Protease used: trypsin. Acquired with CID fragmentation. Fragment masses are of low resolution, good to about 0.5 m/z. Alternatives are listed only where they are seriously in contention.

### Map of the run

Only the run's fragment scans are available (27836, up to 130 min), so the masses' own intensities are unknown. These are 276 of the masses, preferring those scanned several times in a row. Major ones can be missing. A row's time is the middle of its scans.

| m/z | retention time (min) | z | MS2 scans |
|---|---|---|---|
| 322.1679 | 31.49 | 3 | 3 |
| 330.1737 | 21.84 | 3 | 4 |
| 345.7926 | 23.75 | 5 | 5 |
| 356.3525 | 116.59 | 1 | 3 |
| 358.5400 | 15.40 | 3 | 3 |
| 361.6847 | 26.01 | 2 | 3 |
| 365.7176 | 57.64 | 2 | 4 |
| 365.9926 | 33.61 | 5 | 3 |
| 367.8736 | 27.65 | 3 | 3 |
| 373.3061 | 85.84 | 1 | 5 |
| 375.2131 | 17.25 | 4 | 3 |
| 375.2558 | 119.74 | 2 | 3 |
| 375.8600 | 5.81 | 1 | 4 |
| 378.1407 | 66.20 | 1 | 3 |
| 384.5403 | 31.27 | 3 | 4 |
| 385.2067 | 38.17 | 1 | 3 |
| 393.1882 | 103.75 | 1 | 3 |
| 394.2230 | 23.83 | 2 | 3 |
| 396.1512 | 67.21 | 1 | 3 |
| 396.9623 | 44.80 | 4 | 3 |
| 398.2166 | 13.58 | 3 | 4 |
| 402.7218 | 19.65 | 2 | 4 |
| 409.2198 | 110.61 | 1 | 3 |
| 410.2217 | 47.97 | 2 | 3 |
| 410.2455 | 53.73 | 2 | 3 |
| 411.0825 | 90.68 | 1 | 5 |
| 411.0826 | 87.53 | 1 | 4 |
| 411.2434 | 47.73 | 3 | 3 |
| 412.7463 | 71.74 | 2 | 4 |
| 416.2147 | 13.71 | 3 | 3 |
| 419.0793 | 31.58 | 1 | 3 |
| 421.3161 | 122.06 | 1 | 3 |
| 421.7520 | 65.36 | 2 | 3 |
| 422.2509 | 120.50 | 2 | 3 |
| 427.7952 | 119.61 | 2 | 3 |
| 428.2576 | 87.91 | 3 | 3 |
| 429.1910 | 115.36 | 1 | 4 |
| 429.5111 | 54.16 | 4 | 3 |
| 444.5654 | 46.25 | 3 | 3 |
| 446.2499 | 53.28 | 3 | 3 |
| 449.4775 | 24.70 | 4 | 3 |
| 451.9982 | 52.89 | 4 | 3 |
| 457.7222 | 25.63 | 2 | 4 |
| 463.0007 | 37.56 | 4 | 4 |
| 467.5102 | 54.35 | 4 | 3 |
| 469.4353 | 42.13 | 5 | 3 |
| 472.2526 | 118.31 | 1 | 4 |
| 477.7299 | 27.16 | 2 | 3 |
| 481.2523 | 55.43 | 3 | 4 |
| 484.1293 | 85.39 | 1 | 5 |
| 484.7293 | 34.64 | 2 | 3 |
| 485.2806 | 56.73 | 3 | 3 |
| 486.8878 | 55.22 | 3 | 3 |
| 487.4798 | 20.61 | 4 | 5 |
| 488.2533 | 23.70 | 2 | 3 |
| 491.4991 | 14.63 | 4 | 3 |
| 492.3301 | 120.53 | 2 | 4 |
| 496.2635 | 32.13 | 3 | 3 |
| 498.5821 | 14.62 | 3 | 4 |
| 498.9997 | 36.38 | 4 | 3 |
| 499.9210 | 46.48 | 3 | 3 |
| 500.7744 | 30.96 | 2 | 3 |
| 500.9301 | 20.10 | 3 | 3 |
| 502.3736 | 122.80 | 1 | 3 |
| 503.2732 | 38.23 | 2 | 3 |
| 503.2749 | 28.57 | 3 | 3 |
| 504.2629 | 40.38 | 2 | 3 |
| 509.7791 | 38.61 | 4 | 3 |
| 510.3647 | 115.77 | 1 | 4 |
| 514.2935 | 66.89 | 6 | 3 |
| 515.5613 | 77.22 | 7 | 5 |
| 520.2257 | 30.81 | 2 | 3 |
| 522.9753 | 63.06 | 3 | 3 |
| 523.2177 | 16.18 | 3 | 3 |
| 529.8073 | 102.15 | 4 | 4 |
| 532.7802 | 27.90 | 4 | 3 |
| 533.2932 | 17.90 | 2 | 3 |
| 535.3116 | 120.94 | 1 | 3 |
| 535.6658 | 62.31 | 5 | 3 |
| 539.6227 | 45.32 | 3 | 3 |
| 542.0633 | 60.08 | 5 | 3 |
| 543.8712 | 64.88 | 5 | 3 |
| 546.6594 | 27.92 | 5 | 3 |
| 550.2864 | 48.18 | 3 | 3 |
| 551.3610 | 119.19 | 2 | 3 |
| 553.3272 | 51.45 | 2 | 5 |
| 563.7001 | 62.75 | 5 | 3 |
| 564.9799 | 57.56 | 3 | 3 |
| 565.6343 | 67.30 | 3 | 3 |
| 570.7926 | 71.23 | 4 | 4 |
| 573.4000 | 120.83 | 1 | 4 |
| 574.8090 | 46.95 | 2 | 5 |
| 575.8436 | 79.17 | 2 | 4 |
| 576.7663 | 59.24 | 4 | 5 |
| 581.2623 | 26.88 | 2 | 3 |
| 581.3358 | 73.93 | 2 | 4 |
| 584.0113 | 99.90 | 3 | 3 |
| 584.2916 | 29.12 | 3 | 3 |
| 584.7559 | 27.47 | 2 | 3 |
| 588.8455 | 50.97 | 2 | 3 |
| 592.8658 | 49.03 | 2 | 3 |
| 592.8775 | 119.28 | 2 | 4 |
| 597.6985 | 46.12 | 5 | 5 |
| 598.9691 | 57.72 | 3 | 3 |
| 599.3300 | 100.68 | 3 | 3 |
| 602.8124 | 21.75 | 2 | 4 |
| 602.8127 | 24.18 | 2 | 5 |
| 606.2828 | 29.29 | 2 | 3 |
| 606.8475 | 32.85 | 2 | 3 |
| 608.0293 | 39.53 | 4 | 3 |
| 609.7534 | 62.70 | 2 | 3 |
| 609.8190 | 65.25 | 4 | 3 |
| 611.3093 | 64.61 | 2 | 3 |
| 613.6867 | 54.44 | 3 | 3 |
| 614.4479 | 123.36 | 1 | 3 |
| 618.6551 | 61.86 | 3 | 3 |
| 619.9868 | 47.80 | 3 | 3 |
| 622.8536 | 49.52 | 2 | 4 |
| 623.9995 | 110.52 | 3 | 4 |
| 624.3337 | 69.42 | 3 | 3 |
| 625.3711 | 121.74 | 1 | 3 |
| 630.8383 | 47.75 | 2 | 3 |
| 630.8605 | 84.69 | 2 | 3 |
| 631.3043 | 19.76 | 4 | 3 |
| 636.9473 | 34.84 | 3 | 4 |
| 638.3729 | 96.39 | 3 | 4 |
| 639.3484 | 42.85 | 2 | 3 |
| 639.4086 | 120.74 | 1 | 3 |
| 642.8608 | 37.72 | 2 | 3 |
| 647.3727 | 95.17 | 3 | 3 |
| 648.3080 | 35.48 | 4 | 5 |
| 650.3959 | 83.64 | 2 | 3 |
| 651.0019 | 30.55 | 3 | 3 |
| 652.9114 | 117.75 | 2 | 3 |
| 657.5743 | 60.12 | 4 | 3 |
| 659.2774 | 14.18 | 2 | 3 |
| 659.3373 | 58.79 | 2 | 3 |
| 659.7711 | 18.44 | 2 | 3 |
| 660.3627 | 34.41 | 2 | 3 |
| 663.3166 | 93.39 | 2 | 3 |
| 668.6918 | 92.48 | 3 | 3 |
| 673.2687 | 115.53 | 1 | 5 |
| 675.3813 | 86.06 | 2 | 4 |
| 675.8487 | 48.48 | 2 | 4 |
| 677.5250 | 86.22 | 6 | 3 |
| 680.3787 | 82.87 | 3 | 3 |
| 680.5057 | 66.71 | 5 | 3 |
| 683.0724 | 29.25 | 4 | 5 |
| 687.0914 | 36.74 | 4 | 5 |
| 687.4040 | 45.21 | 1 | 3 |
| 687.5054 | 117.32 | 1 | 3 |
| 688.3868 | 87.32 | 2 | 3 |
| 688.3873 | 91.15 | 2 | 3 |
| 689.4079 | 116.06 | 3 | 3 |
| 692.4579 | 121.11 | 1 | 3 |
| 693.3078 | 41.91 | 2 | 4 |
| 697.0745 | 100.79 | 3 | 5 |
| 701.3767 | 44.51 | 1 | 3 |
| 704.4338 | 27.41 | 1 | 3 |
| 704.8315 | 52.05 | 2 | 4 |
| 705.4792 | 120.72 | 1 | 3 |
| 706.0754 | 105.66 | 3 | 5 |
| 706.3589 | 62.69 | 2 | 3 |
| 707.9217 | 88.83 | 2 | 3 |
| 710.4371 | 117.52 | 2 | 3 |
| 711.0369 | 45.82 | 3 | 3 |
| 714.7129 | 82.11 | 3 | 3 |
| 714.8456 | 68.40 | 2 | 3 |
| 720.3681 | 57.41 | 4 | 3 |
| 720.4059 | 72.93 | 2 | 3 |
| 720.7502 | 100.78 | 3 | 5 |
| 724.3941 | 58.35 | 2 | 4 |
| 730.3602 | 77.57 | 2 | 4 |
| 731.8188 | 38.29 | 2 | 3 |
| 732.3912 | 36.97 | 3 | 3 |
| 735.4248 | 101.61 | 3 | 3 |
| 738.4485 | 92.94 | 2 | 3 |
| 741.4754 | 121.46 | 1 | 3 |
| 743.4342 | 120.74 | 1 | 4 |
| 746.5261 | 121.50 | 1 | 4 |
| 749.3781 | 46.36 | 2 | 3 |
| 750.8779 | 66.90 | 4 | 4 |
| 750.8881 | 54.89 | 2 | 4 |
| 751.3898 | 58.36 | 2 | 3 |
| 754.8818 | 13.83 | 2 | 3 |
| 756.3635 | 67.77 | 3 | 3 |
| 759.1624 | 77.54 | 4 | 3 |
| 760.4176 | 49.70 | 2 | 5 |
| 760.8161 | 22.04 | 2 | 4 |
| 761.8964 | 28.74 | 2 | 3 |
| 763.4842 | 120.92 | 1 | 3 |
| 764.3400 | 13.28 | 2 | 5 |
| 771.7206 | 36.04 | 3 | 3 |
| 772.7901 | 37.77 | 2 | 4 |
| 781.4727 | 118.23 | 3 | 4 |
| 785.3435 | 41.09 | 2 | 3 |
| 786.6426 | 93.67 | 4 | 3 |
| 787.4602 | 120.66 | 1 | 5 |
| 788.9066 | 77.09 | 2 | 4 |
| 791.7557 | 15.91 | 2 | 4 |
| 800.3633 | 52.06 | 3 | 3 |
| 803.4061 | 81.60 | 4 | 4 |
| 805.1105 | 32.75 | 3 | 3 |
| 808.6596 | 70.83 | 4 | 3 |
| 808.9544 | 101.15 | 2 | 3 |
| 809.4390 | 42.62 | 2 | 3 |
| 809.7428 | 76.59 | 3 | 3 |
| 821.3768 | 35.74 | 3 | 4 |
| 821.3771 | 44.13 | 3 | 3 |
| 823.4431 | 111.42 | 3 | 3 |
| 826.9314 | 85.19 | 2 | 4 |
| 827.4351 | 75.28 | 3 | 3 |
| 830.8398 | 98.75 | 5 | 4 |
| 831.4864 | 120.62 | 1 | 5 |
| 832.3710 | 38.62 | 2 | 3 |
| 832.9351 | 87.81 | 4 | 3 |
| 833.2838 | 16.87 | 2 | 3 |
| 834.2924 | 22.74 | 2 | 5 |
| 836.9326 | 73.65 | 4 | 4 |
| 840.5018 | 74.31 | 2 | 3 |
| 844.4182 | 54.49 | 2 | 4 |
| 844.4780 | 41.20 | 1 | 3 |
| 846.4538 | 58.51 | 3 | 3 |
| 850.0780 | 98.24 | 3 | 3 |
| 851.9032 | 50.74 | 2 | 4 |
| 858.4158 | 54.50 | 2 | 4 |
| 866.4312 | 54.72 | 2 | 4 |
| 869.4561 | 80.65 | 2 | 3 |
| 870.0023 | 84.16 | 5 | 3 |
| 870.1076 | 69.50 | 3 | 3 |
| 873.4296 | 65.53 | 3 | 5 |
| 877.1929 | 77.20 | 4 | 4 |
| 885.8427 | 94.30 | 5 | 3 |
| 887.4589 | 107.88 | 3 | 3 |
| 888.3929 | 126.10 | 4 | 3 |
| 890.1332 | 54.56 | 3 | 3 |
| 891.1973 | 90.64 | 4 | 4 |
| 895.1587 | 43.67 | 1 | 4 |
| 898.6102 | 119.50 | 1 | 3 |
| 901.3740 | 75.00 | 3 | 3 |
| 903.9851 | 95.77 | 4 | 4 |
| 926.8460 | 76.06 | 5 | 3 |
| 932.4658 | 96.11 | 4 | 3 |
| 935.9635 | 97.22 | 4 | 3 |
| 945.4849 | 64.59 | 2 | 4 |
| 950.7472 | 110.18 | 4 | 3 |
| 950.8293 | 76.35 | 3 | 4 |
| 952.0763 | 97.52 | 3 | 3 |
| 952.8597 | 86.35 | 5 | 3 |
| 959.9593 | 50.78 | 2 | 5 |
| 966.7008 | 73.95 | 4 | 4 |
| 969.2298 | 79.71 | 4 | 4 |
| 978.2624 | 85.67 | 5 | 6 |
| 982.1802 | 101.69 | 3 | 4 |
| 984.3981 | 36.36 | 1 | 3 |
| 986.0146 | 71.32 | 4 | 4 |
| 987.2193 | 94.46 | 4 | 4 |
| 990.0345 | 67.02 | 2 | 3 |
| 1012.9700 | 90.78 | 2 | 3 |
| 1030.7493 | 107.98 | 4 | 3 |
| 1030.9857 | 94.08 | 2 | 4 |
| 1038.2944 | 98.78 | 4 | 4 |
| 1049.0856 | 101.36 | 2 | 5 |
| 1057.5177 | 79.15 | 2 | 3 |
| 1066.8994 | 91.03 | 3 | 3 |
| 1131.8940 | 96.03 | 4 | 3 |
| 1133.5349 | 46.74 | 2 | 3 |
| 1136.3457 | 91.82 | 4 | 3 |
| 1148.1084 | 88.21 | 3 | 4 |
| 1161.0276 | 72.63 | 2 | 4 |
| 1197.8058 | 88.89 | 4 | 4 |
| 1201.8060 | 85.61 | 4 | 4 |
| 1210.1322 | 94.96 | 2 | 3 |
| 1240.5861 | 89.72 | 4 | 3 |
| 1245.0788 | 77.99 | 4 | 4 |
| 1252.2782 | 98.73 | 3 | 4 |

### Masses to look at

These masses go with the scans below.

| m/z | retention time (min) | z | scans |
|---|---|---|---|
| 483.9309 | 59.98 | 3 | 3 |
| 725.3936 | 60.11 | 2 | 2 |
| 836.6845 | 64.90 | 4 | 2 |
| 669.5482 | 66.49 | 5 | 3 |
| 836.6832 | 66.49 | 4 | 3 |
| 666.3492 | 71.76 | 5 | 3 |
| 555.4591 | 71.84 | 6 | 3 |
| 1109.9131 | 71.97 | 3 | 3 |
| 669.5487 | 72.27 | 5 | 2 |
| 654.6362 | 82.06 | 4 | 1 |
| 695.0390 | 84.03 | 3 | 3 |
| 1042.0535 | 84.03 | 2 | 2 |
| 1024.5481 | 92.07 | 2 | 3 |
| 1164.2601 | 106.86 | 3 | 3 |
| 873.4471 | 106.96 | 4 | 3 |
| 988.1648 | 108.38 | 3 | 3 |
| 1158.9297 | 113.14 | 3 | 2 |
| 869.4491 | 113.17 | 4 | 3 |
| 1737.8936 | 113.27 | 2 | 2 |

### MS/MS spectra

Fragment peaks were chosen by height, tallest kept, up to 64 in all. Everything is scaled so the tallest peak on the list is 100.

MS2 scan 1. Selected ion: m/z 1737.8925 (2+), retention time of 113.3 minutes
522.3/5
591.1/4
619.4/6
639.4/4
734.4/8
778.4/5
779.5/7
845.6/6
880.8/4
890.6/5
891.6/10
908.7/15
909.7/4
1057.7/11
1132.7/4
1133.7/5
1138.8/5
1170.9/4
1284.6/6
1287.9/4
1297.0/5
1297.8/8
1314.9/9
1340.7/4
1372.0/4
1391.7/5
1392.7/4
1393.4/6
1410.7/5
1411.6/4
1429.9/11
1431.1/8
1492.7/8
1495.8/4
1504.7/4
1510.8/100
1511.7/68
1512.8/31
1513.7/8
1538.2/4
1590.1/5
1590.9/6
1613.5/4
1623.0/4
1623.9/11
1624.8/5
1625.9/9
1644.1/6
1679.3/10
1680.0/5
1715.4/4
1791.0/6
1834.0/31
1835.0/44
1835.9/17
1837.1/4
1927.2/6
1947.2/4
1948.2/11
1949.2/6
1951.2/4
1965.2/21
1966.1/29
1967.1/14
Sequence: LIAGPAANSLPPIVDPDPLIPC[+57.0215]DLMDGRDAFLT (confidence 90%)
Explained peaks:
779.5 y7
1510.8 y13
1623.9 y14
1834.0 y16
1340.7 y24++
908.7 b10
1314.9 b14
1429.9 b15
1965.2 b20
1492.7 y13-H2O
778.4 b9-NH3
890.6 b10-H2O
891.6 b10-NH3
1297.0 b14-H2O
1297.8 b14-NH3
1947.2 b20-H2O
1948.2 b20-NH3
909.7 b10 iso1
1511.7 y13 iso1
1949.2 b20-NH3 iso1
1966.1 b20 iso1

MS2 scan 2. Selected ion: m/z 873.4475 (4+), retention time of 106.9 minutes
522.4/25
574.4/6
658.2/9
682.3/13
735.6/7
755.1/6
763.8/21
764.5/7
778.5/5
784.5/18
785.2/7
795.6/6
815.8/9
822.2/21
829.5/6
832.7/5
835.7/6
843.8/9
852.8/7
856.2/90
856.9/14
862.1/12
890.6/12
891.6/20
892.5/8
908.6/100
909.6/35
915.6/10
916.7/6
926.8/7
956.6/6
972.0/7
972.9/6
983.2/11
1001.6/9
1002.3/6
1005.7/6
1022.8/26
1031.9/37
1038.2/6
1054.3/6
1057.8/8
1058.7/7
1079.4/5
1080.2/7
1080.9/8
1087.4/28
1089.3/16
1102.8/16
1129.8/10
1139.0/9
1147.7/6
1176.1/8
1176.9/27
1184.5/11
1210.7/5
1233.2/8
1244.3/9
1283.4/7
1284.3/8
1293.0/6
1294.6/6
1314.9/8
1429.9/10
Relative to scan 1, the neutral mass is about 15.99 Da heavier. Recurring here: that scan's b10, b14 and b15.
Sequence: LIAGPAANSLPPIVDPDPLIPC[+57.0215]DLM[+15.9949]DGRDAFLT (confidence 85%)
Explained peaks:
1089.3 y19++
1139.0 y20++
795.6 b9
908.6 b10
1005.7 b11
1102.8 b12
1314.9 b14
658.2 b14++
1429.9 b15
926.8 b19++
1129.8 y20-H2O++
778.5 b9-NH3
890.6 b10-H2O
891.6 b10-NH3
763.8 y13++ or b16++
983.2 y17++ or b20++
1022.8 b21-H2O++ or y18-H2O++
1031.9 b21++ or y18++
892.5 b10-NH3 iso1
909.6 b10 iso1

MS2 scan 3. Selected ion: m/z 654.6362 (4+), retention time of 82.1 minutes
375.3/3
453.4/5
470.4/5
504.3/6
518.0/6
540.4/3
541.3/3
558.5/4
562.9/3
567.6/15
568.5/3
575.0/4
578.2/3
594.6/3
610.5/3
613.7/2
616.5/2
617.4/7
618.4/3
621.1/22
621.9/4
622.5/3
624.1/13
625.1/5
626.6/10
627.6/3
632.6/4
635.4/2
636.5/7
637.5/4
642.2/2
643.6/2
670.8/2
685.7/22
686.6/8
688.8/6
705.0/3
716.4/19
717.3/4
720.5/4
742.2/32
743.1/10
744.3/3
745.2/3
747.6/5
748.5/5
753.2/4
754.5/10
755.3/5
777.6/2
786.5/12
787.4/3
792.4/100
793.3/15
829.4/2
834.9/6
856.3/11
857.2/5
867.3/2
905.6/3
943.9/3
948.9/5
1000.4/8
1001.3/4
Sequence: LKLDHLGKEVLESRLPGILELSR (confidence 99%)
Explained peaks:
375.3 y3
504.3 y4
617.4 y5
621.1 y11++
685.7 y12++
742.2 y13++
856.3 y15++
716.4 y19+++
754.5 y20+++
792.4 y21+++
470.4 b4
720.5 b6
777.6 b7
905.6 b8
567.6 b10++
624.1 b11++
618.4 y5 iso1

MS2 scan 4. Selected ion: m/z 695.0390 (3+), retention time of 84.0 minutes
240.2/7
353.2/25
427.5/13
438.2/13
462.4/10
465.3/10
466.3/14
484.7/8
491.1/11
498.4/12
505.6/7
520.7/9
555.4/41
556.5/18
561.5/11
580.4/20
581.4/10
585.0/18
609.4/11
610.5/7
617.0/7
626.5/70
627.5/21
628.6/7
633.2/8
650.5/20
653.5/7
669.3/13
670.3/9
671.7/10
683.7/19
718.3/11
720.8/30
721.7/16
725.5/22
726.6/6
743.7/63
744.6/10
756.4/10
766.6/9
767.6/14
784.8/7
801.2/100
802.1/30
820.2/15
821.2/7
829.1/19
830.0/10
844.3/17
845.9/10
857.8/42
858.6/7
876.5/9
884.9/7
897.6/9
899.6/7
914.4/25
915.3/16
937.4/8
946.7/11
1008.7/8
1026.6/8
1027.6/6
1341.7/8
Sequence: QQLIDWMEADKVAGPLLR (confidence 99%)
Explained peaks:
498.4 y4
555.4 y5
626.5 y6
725.5 y7
427.5 y8++
484.7 y9++
520.7 y10++
585.0 y11++
650.5 y12++
743.7 y13++
801.2 y14++
857.8 y15++
914.4 y16++
609.4 y6-NH3
240.2 b2-NH3
353.2 b3-NH3
465.3 b4-H2O
466.3 b4-NH3
580.4 b5-H2O
897.6 b7-H2O
1026.6 b8-H2O
1341.7 b11-NH3
720.8 b12-H2O++ or b12-NH3++
556.5 y5 iso1
581.4 b5-H2O iso1
627.5 y6 iso1
726.6 y7 iso1

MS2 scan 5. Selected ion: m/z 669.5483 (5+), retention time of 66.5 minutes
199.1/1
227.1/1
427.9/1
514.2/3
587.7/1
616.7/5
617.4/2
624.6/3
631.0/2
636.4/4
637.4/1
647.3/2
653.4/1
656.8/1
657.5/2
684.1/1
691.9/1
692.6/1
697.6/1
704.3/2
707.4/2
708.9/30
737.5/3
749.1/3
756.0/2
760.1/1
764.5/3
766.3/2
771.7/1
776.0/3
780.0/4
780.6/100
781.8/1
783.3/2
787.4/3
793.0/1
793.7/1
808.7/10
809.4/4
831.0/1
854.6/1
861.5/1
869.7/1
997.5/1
Sequence: LLGDDPKEEEKLESHLQNLSTLM[+15.9949]APTYKK (confidence 90%)
Explained peaks:
636.4 y5
707.4 y6
616.7 y16+++
514.2 b5
749.1 b13++
637.4 y5 iso1

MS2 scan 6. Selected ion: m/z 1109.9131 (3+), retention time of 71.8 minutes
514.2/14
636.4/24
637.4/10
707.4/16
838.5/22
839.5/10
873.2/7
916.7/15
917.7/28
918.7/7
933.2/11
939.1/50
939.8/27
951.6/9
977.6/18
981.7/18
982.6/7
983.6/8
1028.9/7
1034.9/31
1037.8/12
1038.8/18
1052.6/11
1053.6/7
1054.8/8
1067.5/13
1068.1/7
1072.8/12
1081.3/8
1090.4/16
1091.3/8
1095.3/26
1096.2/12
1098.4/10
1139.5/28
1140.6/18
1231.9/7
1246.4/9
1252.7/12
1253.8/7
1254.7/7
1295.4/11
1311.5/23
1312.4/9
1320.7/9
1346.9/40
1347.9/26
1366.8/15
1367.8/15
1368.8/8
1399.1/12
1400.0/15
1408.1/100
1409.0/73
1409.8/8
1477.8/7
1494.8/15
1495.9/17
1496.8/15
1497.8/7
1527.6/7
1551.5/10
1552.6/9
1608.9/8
Compared with scan 5, this peptide measures about 15.99 Da lighter. Shared peaks include that scan's b5, y5 and y6.
Sequence: LLGDDPKEEEKLESHLQNLSTLMAPTYKK (confidence 99%)
Explained peaks:
636.4 y5
707.4 y6
838.5 y7
951.6 y8
1052.6 y9
1139.5 y10
1252.7 y11
1366.8 y12
1494.8 y13
873.2 y15++
916.7 y16++
1037.8 y18++
1295.4 y22++
1408.1 y24++
939.1 y24+++
1551.5 y27++
1034.9 y27+++
514.2 b5
1254.7 b11
917.7 b16++
981.7 b17++
1038.8 b18++
1095.3 b19++
1311.5 b23++
1346.9 b24++
1477.8 y13-NH3
637.4 y5 iso1
839.5 y7 iso1
1053.6 y9 iso1
1140.6 y10 iso1
1253.8 y11 iso1

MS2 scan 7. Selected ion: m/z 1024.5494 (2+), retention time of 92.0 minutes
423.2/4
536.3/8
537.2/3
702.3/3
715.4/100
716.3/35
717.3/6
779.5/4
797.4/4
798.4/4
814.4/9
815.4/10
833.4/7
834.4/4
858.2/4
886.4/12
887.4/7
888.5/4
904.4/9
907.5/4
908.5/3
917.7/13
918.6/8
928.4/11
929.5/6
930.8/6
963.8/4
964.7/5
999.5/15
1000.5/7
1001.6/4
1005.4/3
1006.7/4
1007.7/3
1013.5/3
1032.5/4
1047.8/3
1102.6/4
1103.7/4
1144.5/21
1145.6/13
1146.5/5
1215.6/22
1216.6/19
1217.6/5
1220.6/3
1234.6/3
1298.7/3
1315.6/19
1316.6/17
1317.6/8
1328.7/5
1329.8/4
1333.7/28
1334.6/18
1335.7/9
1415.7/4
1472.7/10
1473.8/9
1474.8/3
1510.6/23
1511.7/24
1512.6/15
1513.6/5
Sequence: ELGYLGSLAICNVPGSSLVR (confidence 90%)
Explained peaks:
715.4 y7
814.4 y8
928.4 y9
1144.5 y11
1215.6 y12
1328.7 y13
1415.7 y14
1472.7 y15
833.4 b8
904.4 b9
1234.6 b12
1333.7 b13
797.4 y8-NH3
1013.5 y10-H2O
702.3 b7-H2O
815.4 b8-H2O
886.4 b9-H2O
999.5 b10-H2O
1102.6 b11-H2O
1315.6 b13-H2O
716.3 y7 iso1
834.4 b8 iso1
929.5 y9 iso1
1145.6 y11 iso1
1216.6 y12 iso1
1329.8 y13 iso1
1334.6 b13 iso1
1473.8 y15 iso1

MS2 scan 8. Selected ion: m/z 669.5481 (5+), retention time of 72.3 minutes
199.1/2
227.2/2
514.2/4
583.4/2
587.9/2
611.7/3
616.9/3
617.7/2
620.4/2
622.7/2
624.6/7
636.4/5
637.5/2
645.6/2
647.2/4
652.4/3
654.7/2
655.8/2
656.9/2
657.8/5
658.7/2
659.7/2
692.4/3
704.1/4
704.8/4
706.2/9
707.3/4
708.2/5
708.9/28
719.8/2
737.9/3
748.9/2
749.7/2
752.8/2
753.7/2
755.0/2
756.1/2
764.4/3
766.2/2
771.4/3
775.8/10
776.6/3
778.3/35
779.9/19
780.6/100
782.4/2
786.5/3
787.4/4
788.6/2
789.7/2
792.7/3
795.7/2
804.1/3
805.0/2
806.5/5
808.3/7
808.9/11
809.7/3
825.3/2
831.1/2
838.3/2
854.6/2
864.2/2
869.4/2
Sequence: LLGDDPKEEEKLESHLQNLSTLM[+15.9949]APTYKK (confidence 90%)
Explained peaks:
636.4 y5
514.2 b5
637.5 y5 iso1

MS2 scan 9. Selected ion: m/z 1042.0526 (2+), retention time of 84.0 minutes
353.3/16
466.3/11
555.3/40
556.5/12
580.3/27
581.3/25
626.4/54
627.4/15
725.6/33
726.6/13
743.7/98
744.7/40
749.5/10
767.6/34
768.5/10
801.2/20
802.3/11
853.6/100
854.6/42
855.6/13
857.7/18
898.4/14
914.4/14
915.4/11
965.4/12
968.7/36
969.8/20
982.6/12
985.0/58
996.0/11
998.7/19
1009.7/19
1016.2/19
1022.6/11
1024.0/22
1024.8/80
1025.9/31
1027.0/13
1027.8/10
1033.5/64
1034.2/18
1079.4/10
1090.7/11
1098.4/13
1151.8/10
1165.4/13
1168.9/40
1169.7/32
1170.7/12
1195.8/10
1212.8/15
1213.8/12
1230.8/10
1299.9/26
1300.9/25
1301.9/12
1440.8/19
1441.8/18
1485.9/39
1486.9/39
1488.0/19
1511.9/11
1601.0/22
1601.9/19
Same neutral mass as scan 4, in a different charge state and at about the same time. The peaks in common include that scan's y5, y6, y7, y13++, y14++, y15++ and y16++.
Sequence: QQLIDWMEADKVAGPLLR (confidence 99%)
Explained peaks:
555.3 y5
626.4 y6
725.6 y7
853.6 y8
968.7 y9
1168.9 y11
1299.9 y12
1485.9 y13
743.7 y13++
1601.0 y14
801.2 y14++
857.7 y15++
914.4 y16++
1230.8 b10
1151.8 y11-NH3
353.3 b3-NH3
466.3 b4-NH3
580.3 b5-H2O
767.6 b6-NH3
898.4 b7-NH3
1440.8 b12-NH3
1511.9 b13-NH3
1033.5 precursor-H2O++
556.5 y5 iso1
627.4 y6 iso1
726.6 y7 iso1
768.5 b6-NH3 iso1
854.6 y8 iso1
969.8 y9 iso1
1169.7 y11 iso1
1300.9 y12 iso1
1441.8 b12-NH3 iso1
1486.9 y13 iso1
1601.9 y14 iso1

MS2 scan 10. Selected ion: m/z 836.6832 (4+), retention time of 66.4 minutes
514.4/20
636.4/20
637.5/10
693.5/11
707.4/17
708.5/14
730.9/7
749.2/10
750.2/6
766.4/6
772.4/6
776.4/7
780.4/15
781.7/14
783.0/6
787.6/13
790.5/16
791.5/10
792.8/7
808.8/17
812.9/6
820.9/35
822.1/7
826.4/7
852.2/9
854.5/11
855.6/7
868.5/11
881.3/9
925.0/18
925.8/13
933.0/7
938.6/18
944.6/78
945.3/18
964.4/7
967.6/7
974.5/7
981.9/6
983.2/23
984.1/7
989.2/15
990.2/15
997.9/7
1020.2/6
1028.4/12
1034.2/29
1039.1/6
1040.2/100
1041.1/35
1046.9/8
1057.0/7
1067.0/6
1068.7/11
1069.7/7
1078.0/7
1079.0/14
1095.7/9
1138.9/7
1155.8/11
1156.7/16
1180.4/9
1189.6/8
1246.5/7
Same neutral mass as scan 5, in a different charge state and at about the same time. Recurring here: that scan's b5, b13++, y5 and y6.
Sequence: LLGDDPKEEEKLESHLQNLSTLM[+15.9949]APTYKK (confidence 99%)
Explained peaks:
636.4 y5
707.4 y6
854.5 y7
967.6 y8
1068.7 y9
1155.8 y10
881.3 y15++
925.0 y16++
989.2 y17++
944.6 y24+++
1040.2 y27+++
514.4 b5
868.5 b8
749.2 b13++
637.5 y5 iso1
855.6 y7 iso1
1069.7 y9 iso1

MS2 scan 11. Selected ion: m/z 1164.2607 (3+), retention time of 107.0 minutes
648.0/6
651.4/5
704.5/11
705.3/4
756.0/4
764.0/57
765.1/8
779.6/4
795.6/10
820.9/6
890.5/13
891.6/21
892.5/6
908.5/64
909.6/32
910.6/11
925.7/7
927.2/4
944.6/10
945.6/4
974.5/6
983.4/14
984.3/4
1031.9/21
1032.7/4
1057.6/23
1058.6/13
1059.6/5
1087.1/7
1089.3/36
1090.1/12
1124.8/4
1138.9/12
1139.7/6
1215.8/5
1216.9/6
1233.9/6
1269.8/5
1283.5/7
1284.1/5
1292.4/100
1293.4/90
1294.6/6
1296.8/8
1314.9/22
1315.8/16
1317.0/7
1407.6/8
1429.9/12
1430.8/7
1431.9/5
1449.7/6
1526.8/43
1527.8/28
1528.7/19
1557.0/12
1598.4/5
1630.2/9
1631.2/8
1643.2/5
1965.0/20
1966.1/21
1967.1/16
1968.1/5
The same neutral mass as scan 2, at another charge and at about the same time. Recurring here: that scan's b9, b10, b14, y19++ and y20++.
Sequence: LIAGPAANSLPPIVDPDPLIPC[+57.0215]DLM[+15.9949]DGRDAFLT (confidence 90%)
Explained peaks:
779.6 y7
1269.8 y11
1526.8 y13
925.7 y16++
1965.0 y17
1089.3 y19++
1138.9 y20++
1292.4 y23++
795.6 b9
908.5 b10
1215.8 b13
1314.9 b14
764.0 b16++
1630.2 b31++
704.5 y6-H2O
890.5 b10-H2O
891.6 b10-NH3
1296.8 b14-H2O
1216.9 b24-H2O++
983.4 b20++ or y17++
1031.9 b21++ or y18++
1429.9 b15 or y12
705.3 y6-H2O iso1
892.5 b10-NH3 iso1
909.6 b10 iso1
1315.8 b14 iso1
1527.8 y13 iso1
1966.1 y17 iso1

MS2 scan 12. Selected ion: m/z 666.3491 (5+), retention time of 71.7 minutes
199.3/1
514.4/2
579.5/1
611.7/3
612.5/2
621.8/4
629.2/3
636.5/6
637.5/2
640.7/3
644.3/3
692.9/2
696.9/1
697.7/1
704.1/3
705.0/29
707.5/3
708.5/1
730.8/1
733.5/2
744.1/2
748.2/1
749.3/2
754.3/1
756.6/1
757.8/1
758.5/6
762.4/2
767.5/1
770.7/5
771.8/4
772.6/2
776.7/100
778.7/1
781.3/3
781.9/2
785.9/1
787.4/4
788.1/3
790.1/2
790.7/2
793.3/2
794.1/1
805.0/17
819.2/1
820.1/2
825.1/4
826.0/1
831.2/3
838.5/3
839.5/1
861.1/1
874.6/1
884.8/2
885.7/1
The same neutral mass as scan 6, at another charge and at about the same time. Recurring here: that scan's y5, y6 and y7.
Sequence: LLGDDPKEEEKLESHLQNLSTLMAPTYKK (confidence 90%)
Explained peaks:
636.5 y5
707.5 y6
838.5 y7
637.5 y5 iso1
708.5 y6 iso1
839.5 y7 iso1

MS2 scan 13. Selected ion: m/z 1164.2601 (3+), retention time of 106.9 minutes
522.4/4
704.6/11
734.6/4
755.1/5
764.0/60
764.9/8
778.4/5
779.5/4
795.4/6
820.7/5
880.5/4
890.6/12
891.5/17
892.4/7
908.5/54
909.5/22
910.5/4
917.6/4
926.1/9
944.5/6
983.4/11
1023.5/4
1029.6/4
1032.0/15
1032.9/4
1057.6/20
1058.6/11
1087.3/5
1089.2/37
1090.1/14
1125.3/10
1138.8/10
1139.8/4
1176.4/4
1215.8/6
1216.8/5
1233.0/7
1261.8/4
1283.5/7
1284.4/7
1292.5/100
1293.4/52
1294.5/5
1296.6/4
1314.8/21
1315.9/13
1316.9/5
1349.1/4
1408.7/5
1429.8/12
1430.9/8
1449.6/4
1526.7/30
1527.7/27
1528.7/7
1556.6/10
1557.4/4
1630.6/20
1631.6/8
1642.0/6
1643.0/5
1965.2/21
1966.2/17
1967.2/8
The same precursor as scan 11 and at about the same time. The peaks in common include scan 11's b10, b13, b14, b16++, y13, y19++, y20++ and y23++.
Sequence: LIAGPAANSLPPIVDPDPLIPC[+57.0215]DLM[+15.9949]DGRDAFLT (confidence 90%)
Explained peaks:
1526.7 y13
820.7 y14++
1089.2 y19++
1138.8 y20++
1292.5 y23++
795.4 b9
908.5 b10
1215.8 b13
1314.8 b14
1429.8 b15
764.0 b16++
1642.0 b17
1965.2 b20
1556.6 b30++
1023.5 y9-H2O
778.4 b9-NH3
890.6 b10-H2O
891.5 b10-NH3
917.6 b19-H2O++
880.5 a10
983.4 b20++ or y17++
1032.0 b21++ or y18++
892.4 b10-NH3 iso1
909.5 b10 iso1
1315.9 b14 iso1
1430.9 b15 iso1
1527.7 y13 iso1
1643.0 b17 iso1
1966.2 b20 iso1

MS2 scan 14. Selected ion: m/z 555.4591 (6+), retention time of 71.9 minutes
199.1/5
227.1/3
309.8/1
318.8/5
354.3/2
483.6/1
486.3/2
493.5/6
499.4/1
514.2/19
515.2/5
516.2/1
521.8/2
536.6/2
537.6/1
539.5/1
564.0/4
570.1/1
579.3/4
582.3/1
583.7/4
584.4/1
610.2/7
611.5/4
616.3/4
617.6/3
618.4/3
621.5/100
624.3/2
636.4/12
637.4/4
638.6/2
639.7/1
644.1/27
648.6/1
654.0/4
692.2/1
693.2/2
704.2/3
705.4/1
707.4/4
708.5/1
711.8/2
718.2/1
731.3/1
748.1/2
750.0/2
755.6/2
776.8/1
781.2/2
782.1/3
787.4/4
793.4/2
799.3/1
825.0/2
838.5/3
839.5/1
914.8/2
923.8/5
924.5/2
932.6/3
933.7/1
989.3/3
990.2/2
The same neutral mass as scan 12, in a different charge state and at about the same time. The peaks in common include scan 12's y5, y6 and y7.
Sequence: LLGDDPKEEEKLESHLQNLSTLMAPTYKK (confidence 99%)
Explained peaks:
636.4 y5
318.8 y5++
707.4 y6
838.5 y7
227.1 b2
514.2 b5
618.4 y5-H2O
199.1 a2
515.2 b5 iso1
637.4 y5 iso1
708.5 y6 iso1
839.5 y7 iso1

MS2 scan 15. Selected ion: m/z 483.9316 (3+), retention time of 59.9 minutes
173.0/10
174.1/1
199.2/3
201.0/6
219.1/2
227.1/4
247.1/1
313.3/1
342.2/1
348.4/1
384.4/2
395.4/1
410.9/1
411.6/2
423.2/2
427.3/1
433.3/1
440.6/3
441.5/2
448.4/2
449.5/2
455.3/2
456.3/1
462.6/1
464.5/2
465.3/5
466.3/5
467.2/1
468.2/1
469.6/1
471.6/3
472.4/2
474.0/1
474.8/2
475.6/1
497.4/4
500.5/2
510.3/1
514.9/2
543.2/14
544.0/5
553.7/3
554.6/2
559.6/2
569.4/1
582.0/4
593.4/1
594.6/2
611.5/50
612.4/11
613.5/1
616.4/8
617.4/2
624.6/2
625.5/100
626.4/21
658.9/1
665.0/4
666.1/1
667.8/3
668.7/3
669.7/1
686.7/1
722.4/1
Sequence: SLSYTMGVTLHLK (confidence 99%)
Explained peaks:
199.2 y3++
611.5 y5
500.5 y9++
582.0 y10++
625.5 y11++
201.0 b2
173.0 a2
612.4 y5 iso1

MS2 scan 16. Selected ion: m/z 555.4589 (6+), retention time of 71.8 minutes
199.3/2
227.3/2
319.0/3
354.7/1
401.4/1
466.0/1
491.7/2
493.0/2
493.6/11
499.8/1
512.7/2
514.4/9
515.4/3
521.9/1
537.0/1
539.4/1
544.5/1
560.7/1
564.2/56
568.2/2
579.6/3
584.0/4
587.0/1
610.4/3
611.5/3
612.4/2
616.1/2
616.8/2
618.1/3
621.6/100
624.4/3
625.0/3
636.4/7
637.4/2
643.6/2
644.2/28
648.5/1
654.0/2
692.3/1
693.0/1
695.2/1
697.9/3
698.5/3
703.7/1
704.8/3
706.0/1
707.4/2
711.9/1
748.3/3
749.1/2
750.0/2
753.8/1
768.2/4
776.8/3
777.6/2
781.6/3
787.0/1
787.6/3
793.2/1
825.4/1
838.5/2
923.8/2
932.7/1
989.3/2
The same precursor as scan 14 and at about the same time. Recurring here: scan 14's b5, y5, y5++ and y6.
Sequence: LLGDDPKEEEKLESHLQNLSTLMAPTYKK (confidence 99%)
Explained peaks:
636.4 y5
319.0 y5++
707.4 y6
514.4 b5
564.2 b10++
199.3 a2
515.4 b5 iso1
637.4 y5 iso1

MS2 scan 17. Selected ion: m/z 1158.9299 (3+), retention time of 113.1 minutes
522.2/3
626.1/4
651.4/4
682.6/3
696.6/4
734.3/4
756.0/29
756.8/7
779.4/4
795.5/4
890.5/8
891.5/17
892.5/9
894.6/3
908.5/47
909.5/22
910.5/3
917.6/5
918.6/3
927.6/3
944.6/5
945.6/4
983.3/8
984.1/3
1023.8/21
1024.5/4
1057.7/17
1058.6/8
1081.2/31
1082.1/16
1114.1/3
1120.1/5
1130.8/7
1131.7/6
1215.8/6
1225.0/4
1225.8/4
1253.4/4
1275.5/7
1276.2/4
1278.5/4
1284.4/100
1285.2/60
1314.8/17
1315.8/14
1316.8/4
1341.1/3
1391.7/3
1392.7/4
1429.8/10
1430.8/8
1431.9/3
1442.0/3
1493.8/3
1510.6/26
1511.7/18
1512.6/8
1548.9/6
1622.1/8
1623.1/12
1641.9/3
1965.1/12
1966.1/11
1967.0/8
Same neutral mass as scan 1, in a different charge state and at about the same time. Recurring here: scan 1's b10, b14, b15, b20, y7, y13 and y24++.
Sequence: LIAGPAANSLPPIVDPDPLIPC[+57.0215]DLMDGRDAFLT (confidence 90%)
Explained peaks:
779.4 y7
1510.6 y13
756.0 y13++
1023.8 y18++
1081.2 y19++
1130.8 y20++
1284.4 y23++
1341.1 y24++
795.5 b9
908.5 b10
1215.8 b13
1314.8 b14
1429.8 b15
1641.9 b17
1965.1 b20
1622.1 b31++
890.5 b10-H2O
891.5 b10-NH3
892.5 b10-NH3 iso1
909.5 b10 iso1
1315.8 b14 iso1
1430.8 b15 iso1
1511.7 y13 iso1
1966.1 b20 iso1

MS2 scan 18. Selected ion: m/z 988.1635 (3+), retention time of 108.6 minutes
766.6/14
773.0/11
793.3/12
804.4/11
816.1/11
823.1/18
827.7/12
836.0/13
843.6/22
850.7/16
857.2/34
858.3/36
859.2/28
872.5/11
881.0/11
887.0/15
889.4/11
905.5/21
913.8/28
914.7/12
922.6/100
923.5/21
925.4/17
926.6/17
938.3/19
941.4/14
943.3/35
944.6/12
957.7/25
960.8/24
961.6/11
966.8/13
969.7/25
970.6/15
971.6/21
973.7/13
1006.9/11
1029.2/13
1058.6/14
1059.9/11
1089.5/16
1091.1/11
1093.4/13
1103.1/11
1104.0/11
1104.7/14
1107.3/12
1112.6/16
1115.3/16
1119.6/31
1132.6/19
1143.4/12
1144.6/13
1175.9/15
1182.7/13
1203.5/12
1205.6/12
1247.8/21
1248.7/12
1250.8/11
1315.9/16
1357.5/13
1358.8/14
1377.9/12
Sequence: NTNFEDAKVLAEQALAQPTTDELMTLV (confidence 80%)
Explained peaks:
1119.6 y10
1247.8 y11
1132.6 b10
766.6 b14++
823.1 b15++
858.3 b16++
922.6 b17++
1250.8 b23++
1248.7 y11 iso1

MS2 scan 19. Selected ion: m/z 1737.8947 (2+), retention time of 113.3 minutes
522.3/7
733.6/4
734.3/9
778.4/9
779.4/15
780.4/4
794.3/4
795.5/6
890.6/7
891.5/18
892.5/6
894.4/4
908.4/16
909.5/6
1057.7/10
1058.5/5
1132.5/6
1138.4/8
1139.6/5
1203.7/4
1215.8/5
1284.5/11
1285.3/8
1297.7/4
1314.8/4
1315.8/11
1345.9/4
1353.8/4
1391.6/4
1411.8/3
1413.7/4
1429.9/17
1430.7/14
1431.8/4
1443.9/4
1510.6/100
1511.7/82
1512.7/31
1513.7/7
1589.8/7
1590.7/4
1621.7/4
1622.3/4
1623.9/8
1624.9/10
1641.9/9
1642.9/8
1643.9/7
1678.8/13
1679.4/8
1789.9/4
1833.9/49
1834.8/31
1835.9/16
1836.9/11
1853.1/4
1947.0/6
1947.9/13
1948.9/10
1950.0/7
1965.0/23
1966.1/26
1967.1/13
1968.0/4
Same precursor as scan 1 and at about the same time. Recurring here: scan 1's b10, b14, b15, b20, y7, y13 and y16.
Sequence: LIAGPAANSLPPIVDPDPLIPC[+57.0215]DLMDGRDAFLT (confidence 99%)
Explained peaks:
779.4 y7
894.4 y8
1138.4 y10
1413.7 y12
1510.6 y13
1833.9 y16
1948.9 y17
1284.5 y23++
795.5 b9
908.4 b10
1215.8 b13
1314.8 b14
1429.9 b15
1641.9 b17
1965.0 b20
778.4 b9-NH3
890.6 b10-H2O
891.5 b10-NH3
1297.7 b14-NH3
1411.8 b15-H2O
1623.9 b17-H2O
1947.0 b20-H2O
1624.9 b17-NH3 or y31++
780.4 y7 iso1
892.5 b10-NH3 iso1
909.5 b10 iso1
1139.6 y10 iso1
1430.7 b15 iso1
1511.7 y13 iso1
1642.9 b17 iso1
1834.8 y16 iso1
1950.0 y17 iso1
1966.1 b20 iso1

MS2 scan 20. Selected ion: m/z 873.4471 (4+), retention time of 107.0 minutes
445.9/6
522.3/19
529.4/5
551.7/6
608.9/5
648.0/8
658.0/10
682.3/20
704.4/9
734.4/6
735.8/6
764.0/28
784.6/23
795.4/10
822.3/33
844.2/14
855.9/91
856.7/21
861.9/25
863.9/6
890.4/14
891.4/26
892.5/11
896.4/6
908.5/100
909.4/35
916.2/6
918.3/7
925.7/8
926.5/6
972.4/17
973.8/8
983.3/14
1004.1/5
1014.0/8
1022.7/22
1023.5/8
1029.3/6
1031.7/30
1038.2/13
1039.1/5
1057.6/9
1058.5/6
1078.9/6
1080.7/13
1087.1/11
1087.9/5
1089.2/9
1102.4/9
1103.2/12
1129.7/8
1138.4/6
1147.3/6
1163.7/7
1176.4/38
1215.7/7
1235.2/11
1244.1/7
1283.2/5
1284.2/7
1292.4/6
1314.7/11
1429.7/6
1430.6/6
The same neutral mass as scan 13, at another charge and at about the same time. Recurring here: that scan's b9, b10, b13, b14, y19++, y20++ and y23++.
Sequence: LIAGPAANSLPPIVDPDPLIPC[+57.0215]DLM[+15.9949]DGRDAFLT (confidence 90%)
Explained peaks:
925.7 y16++
1089.2 y19++
1138.4 y20++
1292.4 y23++
795.4 b9
908.5 b10
1215.7 b13
1314.7 b14
658.0 b14++
704.4 y6-H2O
1129.7 y20-H2O++
1283.2 y23-H2O++
890.4 b10-H2O
891.4 b10-NH3
764.0 b16++ or y13++
983.3 b20++ or y17++
1022.7 b21-H2O++ or y18-H2O++
1031.7 b21++ or y18++
1102.4 b12 or b22-H2O++
892.5 b10-NH3 iso1
909.4 b10 iso1

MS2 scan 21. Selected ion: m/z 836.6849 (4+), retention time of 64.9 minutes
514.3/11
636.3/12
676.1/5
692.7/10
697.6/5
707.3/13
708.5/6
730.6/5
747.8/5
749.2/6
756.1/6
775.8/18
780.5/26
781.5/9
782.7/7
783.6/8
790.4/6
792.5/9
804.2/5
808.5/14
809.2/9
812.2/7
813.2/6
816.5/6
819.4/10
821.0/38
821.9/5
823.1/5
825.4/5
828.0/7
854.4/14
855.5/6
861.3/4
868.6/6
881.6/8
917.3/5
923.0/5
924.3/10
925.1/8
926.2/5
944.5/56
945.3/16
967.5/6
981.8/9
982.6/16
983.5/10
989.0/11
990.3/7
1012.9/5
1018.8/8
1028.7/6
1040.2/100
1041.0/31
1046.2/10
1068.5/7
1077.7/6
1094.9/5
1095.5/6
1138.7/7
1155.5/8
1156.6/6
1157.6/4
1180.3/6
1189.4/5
The same neutral mass as scan 5, in a different charge state, but 2 min earlier. The peaks in common include that scan's b5, y5 and y6.
Sequence: LLGDDPKEEEKLESHLQNLSTLM[+15.9949]APTYKK (confidence 99%)
Explained peaks:
636.3 y5
707.3 y6
854.4 y7
967.5 y8
1068.5 y9
1155.5 y10
924.3 y16++
989.0 y17++
944.5 y24+++
982.6 y25+++
1040.2 y27+++
514.3 b5
792.5 b14++
692.7 b18+++
708.5 y6 iso1
855.5 y7 iso1
1156.6 y10 iso1

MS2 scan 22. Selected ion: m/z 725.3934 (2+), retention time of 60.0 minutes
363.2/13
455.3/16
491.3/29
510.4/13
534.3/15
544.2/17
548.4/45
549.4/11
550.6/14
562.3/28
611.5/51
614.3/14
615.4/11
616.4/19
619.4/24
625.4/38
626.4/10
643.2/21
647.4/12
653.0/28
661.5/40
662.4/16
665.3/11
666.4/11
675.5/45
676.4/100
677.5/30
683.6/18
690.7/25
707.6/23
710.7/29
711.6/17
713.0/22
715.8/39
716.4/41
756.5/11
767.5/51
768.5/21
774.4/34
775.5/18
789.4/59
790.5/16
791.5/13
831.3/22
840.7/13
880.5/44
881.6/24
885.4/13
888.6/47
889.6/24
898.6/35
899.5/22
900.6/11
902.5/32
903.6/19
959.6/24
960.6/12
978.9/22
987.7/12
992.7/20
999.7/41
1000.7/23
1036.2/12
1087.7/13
Sequence: SLSYTMGVTLHLK (confidence 99%)
Explained peaks:
510.4 y4
611.5 y5
710.7 y6
767.5 y7
898.6 y8
999.7 y9
625.4 y11++
534.3 b5-H2O
716.4 precursor-H2O++
711.6 y6 iso1
768.5 y7 iso1
899.5 y8 iso1
1000.7 y9 iso1

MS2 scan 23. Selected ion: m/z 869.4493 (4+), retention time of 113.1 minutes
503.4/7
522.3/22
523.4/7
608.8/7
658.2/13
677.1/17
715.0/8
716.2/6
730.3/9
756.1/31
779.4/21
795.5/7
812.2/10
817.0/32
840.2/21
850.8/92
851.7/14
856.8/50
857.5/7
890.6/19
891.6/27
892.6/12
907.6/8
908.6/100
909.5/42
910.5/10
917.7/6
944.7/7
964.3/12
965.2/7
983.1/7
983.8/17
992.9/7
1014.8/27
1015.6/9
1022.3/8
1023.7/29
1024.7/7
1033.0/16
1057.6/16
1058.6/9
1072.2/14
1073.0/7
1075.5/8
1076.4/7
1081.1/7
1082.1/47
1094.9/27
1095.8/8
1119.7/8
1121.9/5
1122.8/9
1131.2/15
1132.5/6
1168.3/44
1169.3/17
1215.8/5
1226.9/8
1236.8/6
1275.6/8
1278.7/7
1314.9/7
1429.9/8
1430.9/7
Same neutral mass as scan 17, in a different charge state and at about the same time. The peaks in common include that scan's b10, b13, b14, b15, y7, y13++, y18++ and y19++.
Sequence: LIAGPAANSLPPIVDPDPLIPC[+57.0215]DLMDGRDAFLT (confidence 90%)
Explained peaks:
779.4 y7
756.1 y13++
1023.7 y18++
1081.1 y19++
795.5 b9
908.6 b10
1215.8 b13
1314.9 b14
1429.9 b15
983.1 b20++
1072.2 y19-H2O++
890.6 b10-H2O
891.6 b10-NH3
892.6 b10-NH3 iso1
909.5 b10 iso1
1430.9 b15 iso1

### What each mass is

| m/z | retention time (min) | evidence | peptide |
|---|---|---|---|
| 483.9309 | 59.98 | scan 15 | SLSYTMGVTLHLK |
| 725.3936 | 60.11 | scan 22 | SLSYTMGVTLHLK |
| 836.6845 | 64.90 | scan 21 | LLGDDPKEEEKLESHLQNLSTLM[+15.9949]APTYKK |
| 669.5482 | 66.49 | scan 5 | LLGDDPKEEEKLESHLQNLSTLM[+15.9949]APTYKK |
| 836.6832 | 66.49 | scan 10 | LLGDDPKEEEKLESHLQNLSTLM[+15.9949]APTYKK |
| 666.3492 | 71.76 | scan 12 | LLGDDPKEEEKLESHLQNLSTLMAPTYKK |
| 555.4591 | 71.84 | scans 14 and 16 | LLGDDPKEEEKLESHLQNLSTLMAPTYKK |
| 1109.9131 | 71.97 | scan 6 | LLGDDPKEEEKLESHLQNLSTLMAPTYKK |
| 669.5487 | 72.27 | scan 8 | LLGDDPKEEEKLESHLQNLSTLM[+15.9949]APTYKK |
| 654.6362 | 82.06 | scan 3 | LKLDHLGKEVLESRLPGILELSR |
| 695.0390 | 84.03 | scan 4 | QQLIDWMEADKVAGPLLR |
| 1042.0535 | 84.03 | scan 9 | QQLIDWMEADKVAGPLLR |
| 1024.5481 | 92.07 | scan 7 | ELGYLGSLAICNVPGSSLVR |
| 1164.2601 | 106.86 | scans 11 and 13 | LIAGPAANSLPPIVDPDPLIPC[+57.0215]DLM[+15.9949]DGRDAFLT |
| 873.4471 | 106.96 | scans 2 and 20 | LIAGPAANSLPPIVDPDPLIPC[+57.0215]DLM[+15.9949]DGRDAFLT |
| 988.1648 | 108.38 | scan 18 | NTNFEDAKVLAEQALAQPTTDELMTLV (uncertain) |
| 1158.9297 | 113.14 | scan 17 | LIAGPAANSLPPIVDPDPLIPC[+57.0215]DLMDGRDAFLT |
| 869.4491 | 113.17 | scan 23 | LIAGPAANSLPPIVDPDPLIPC[+57.0215]DLMDGRDAFLT |
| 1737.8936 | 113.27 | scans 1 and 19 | LIAGPAANSLPPIVDPDPLIPC[+57.0215]DLMDGRDAFLT |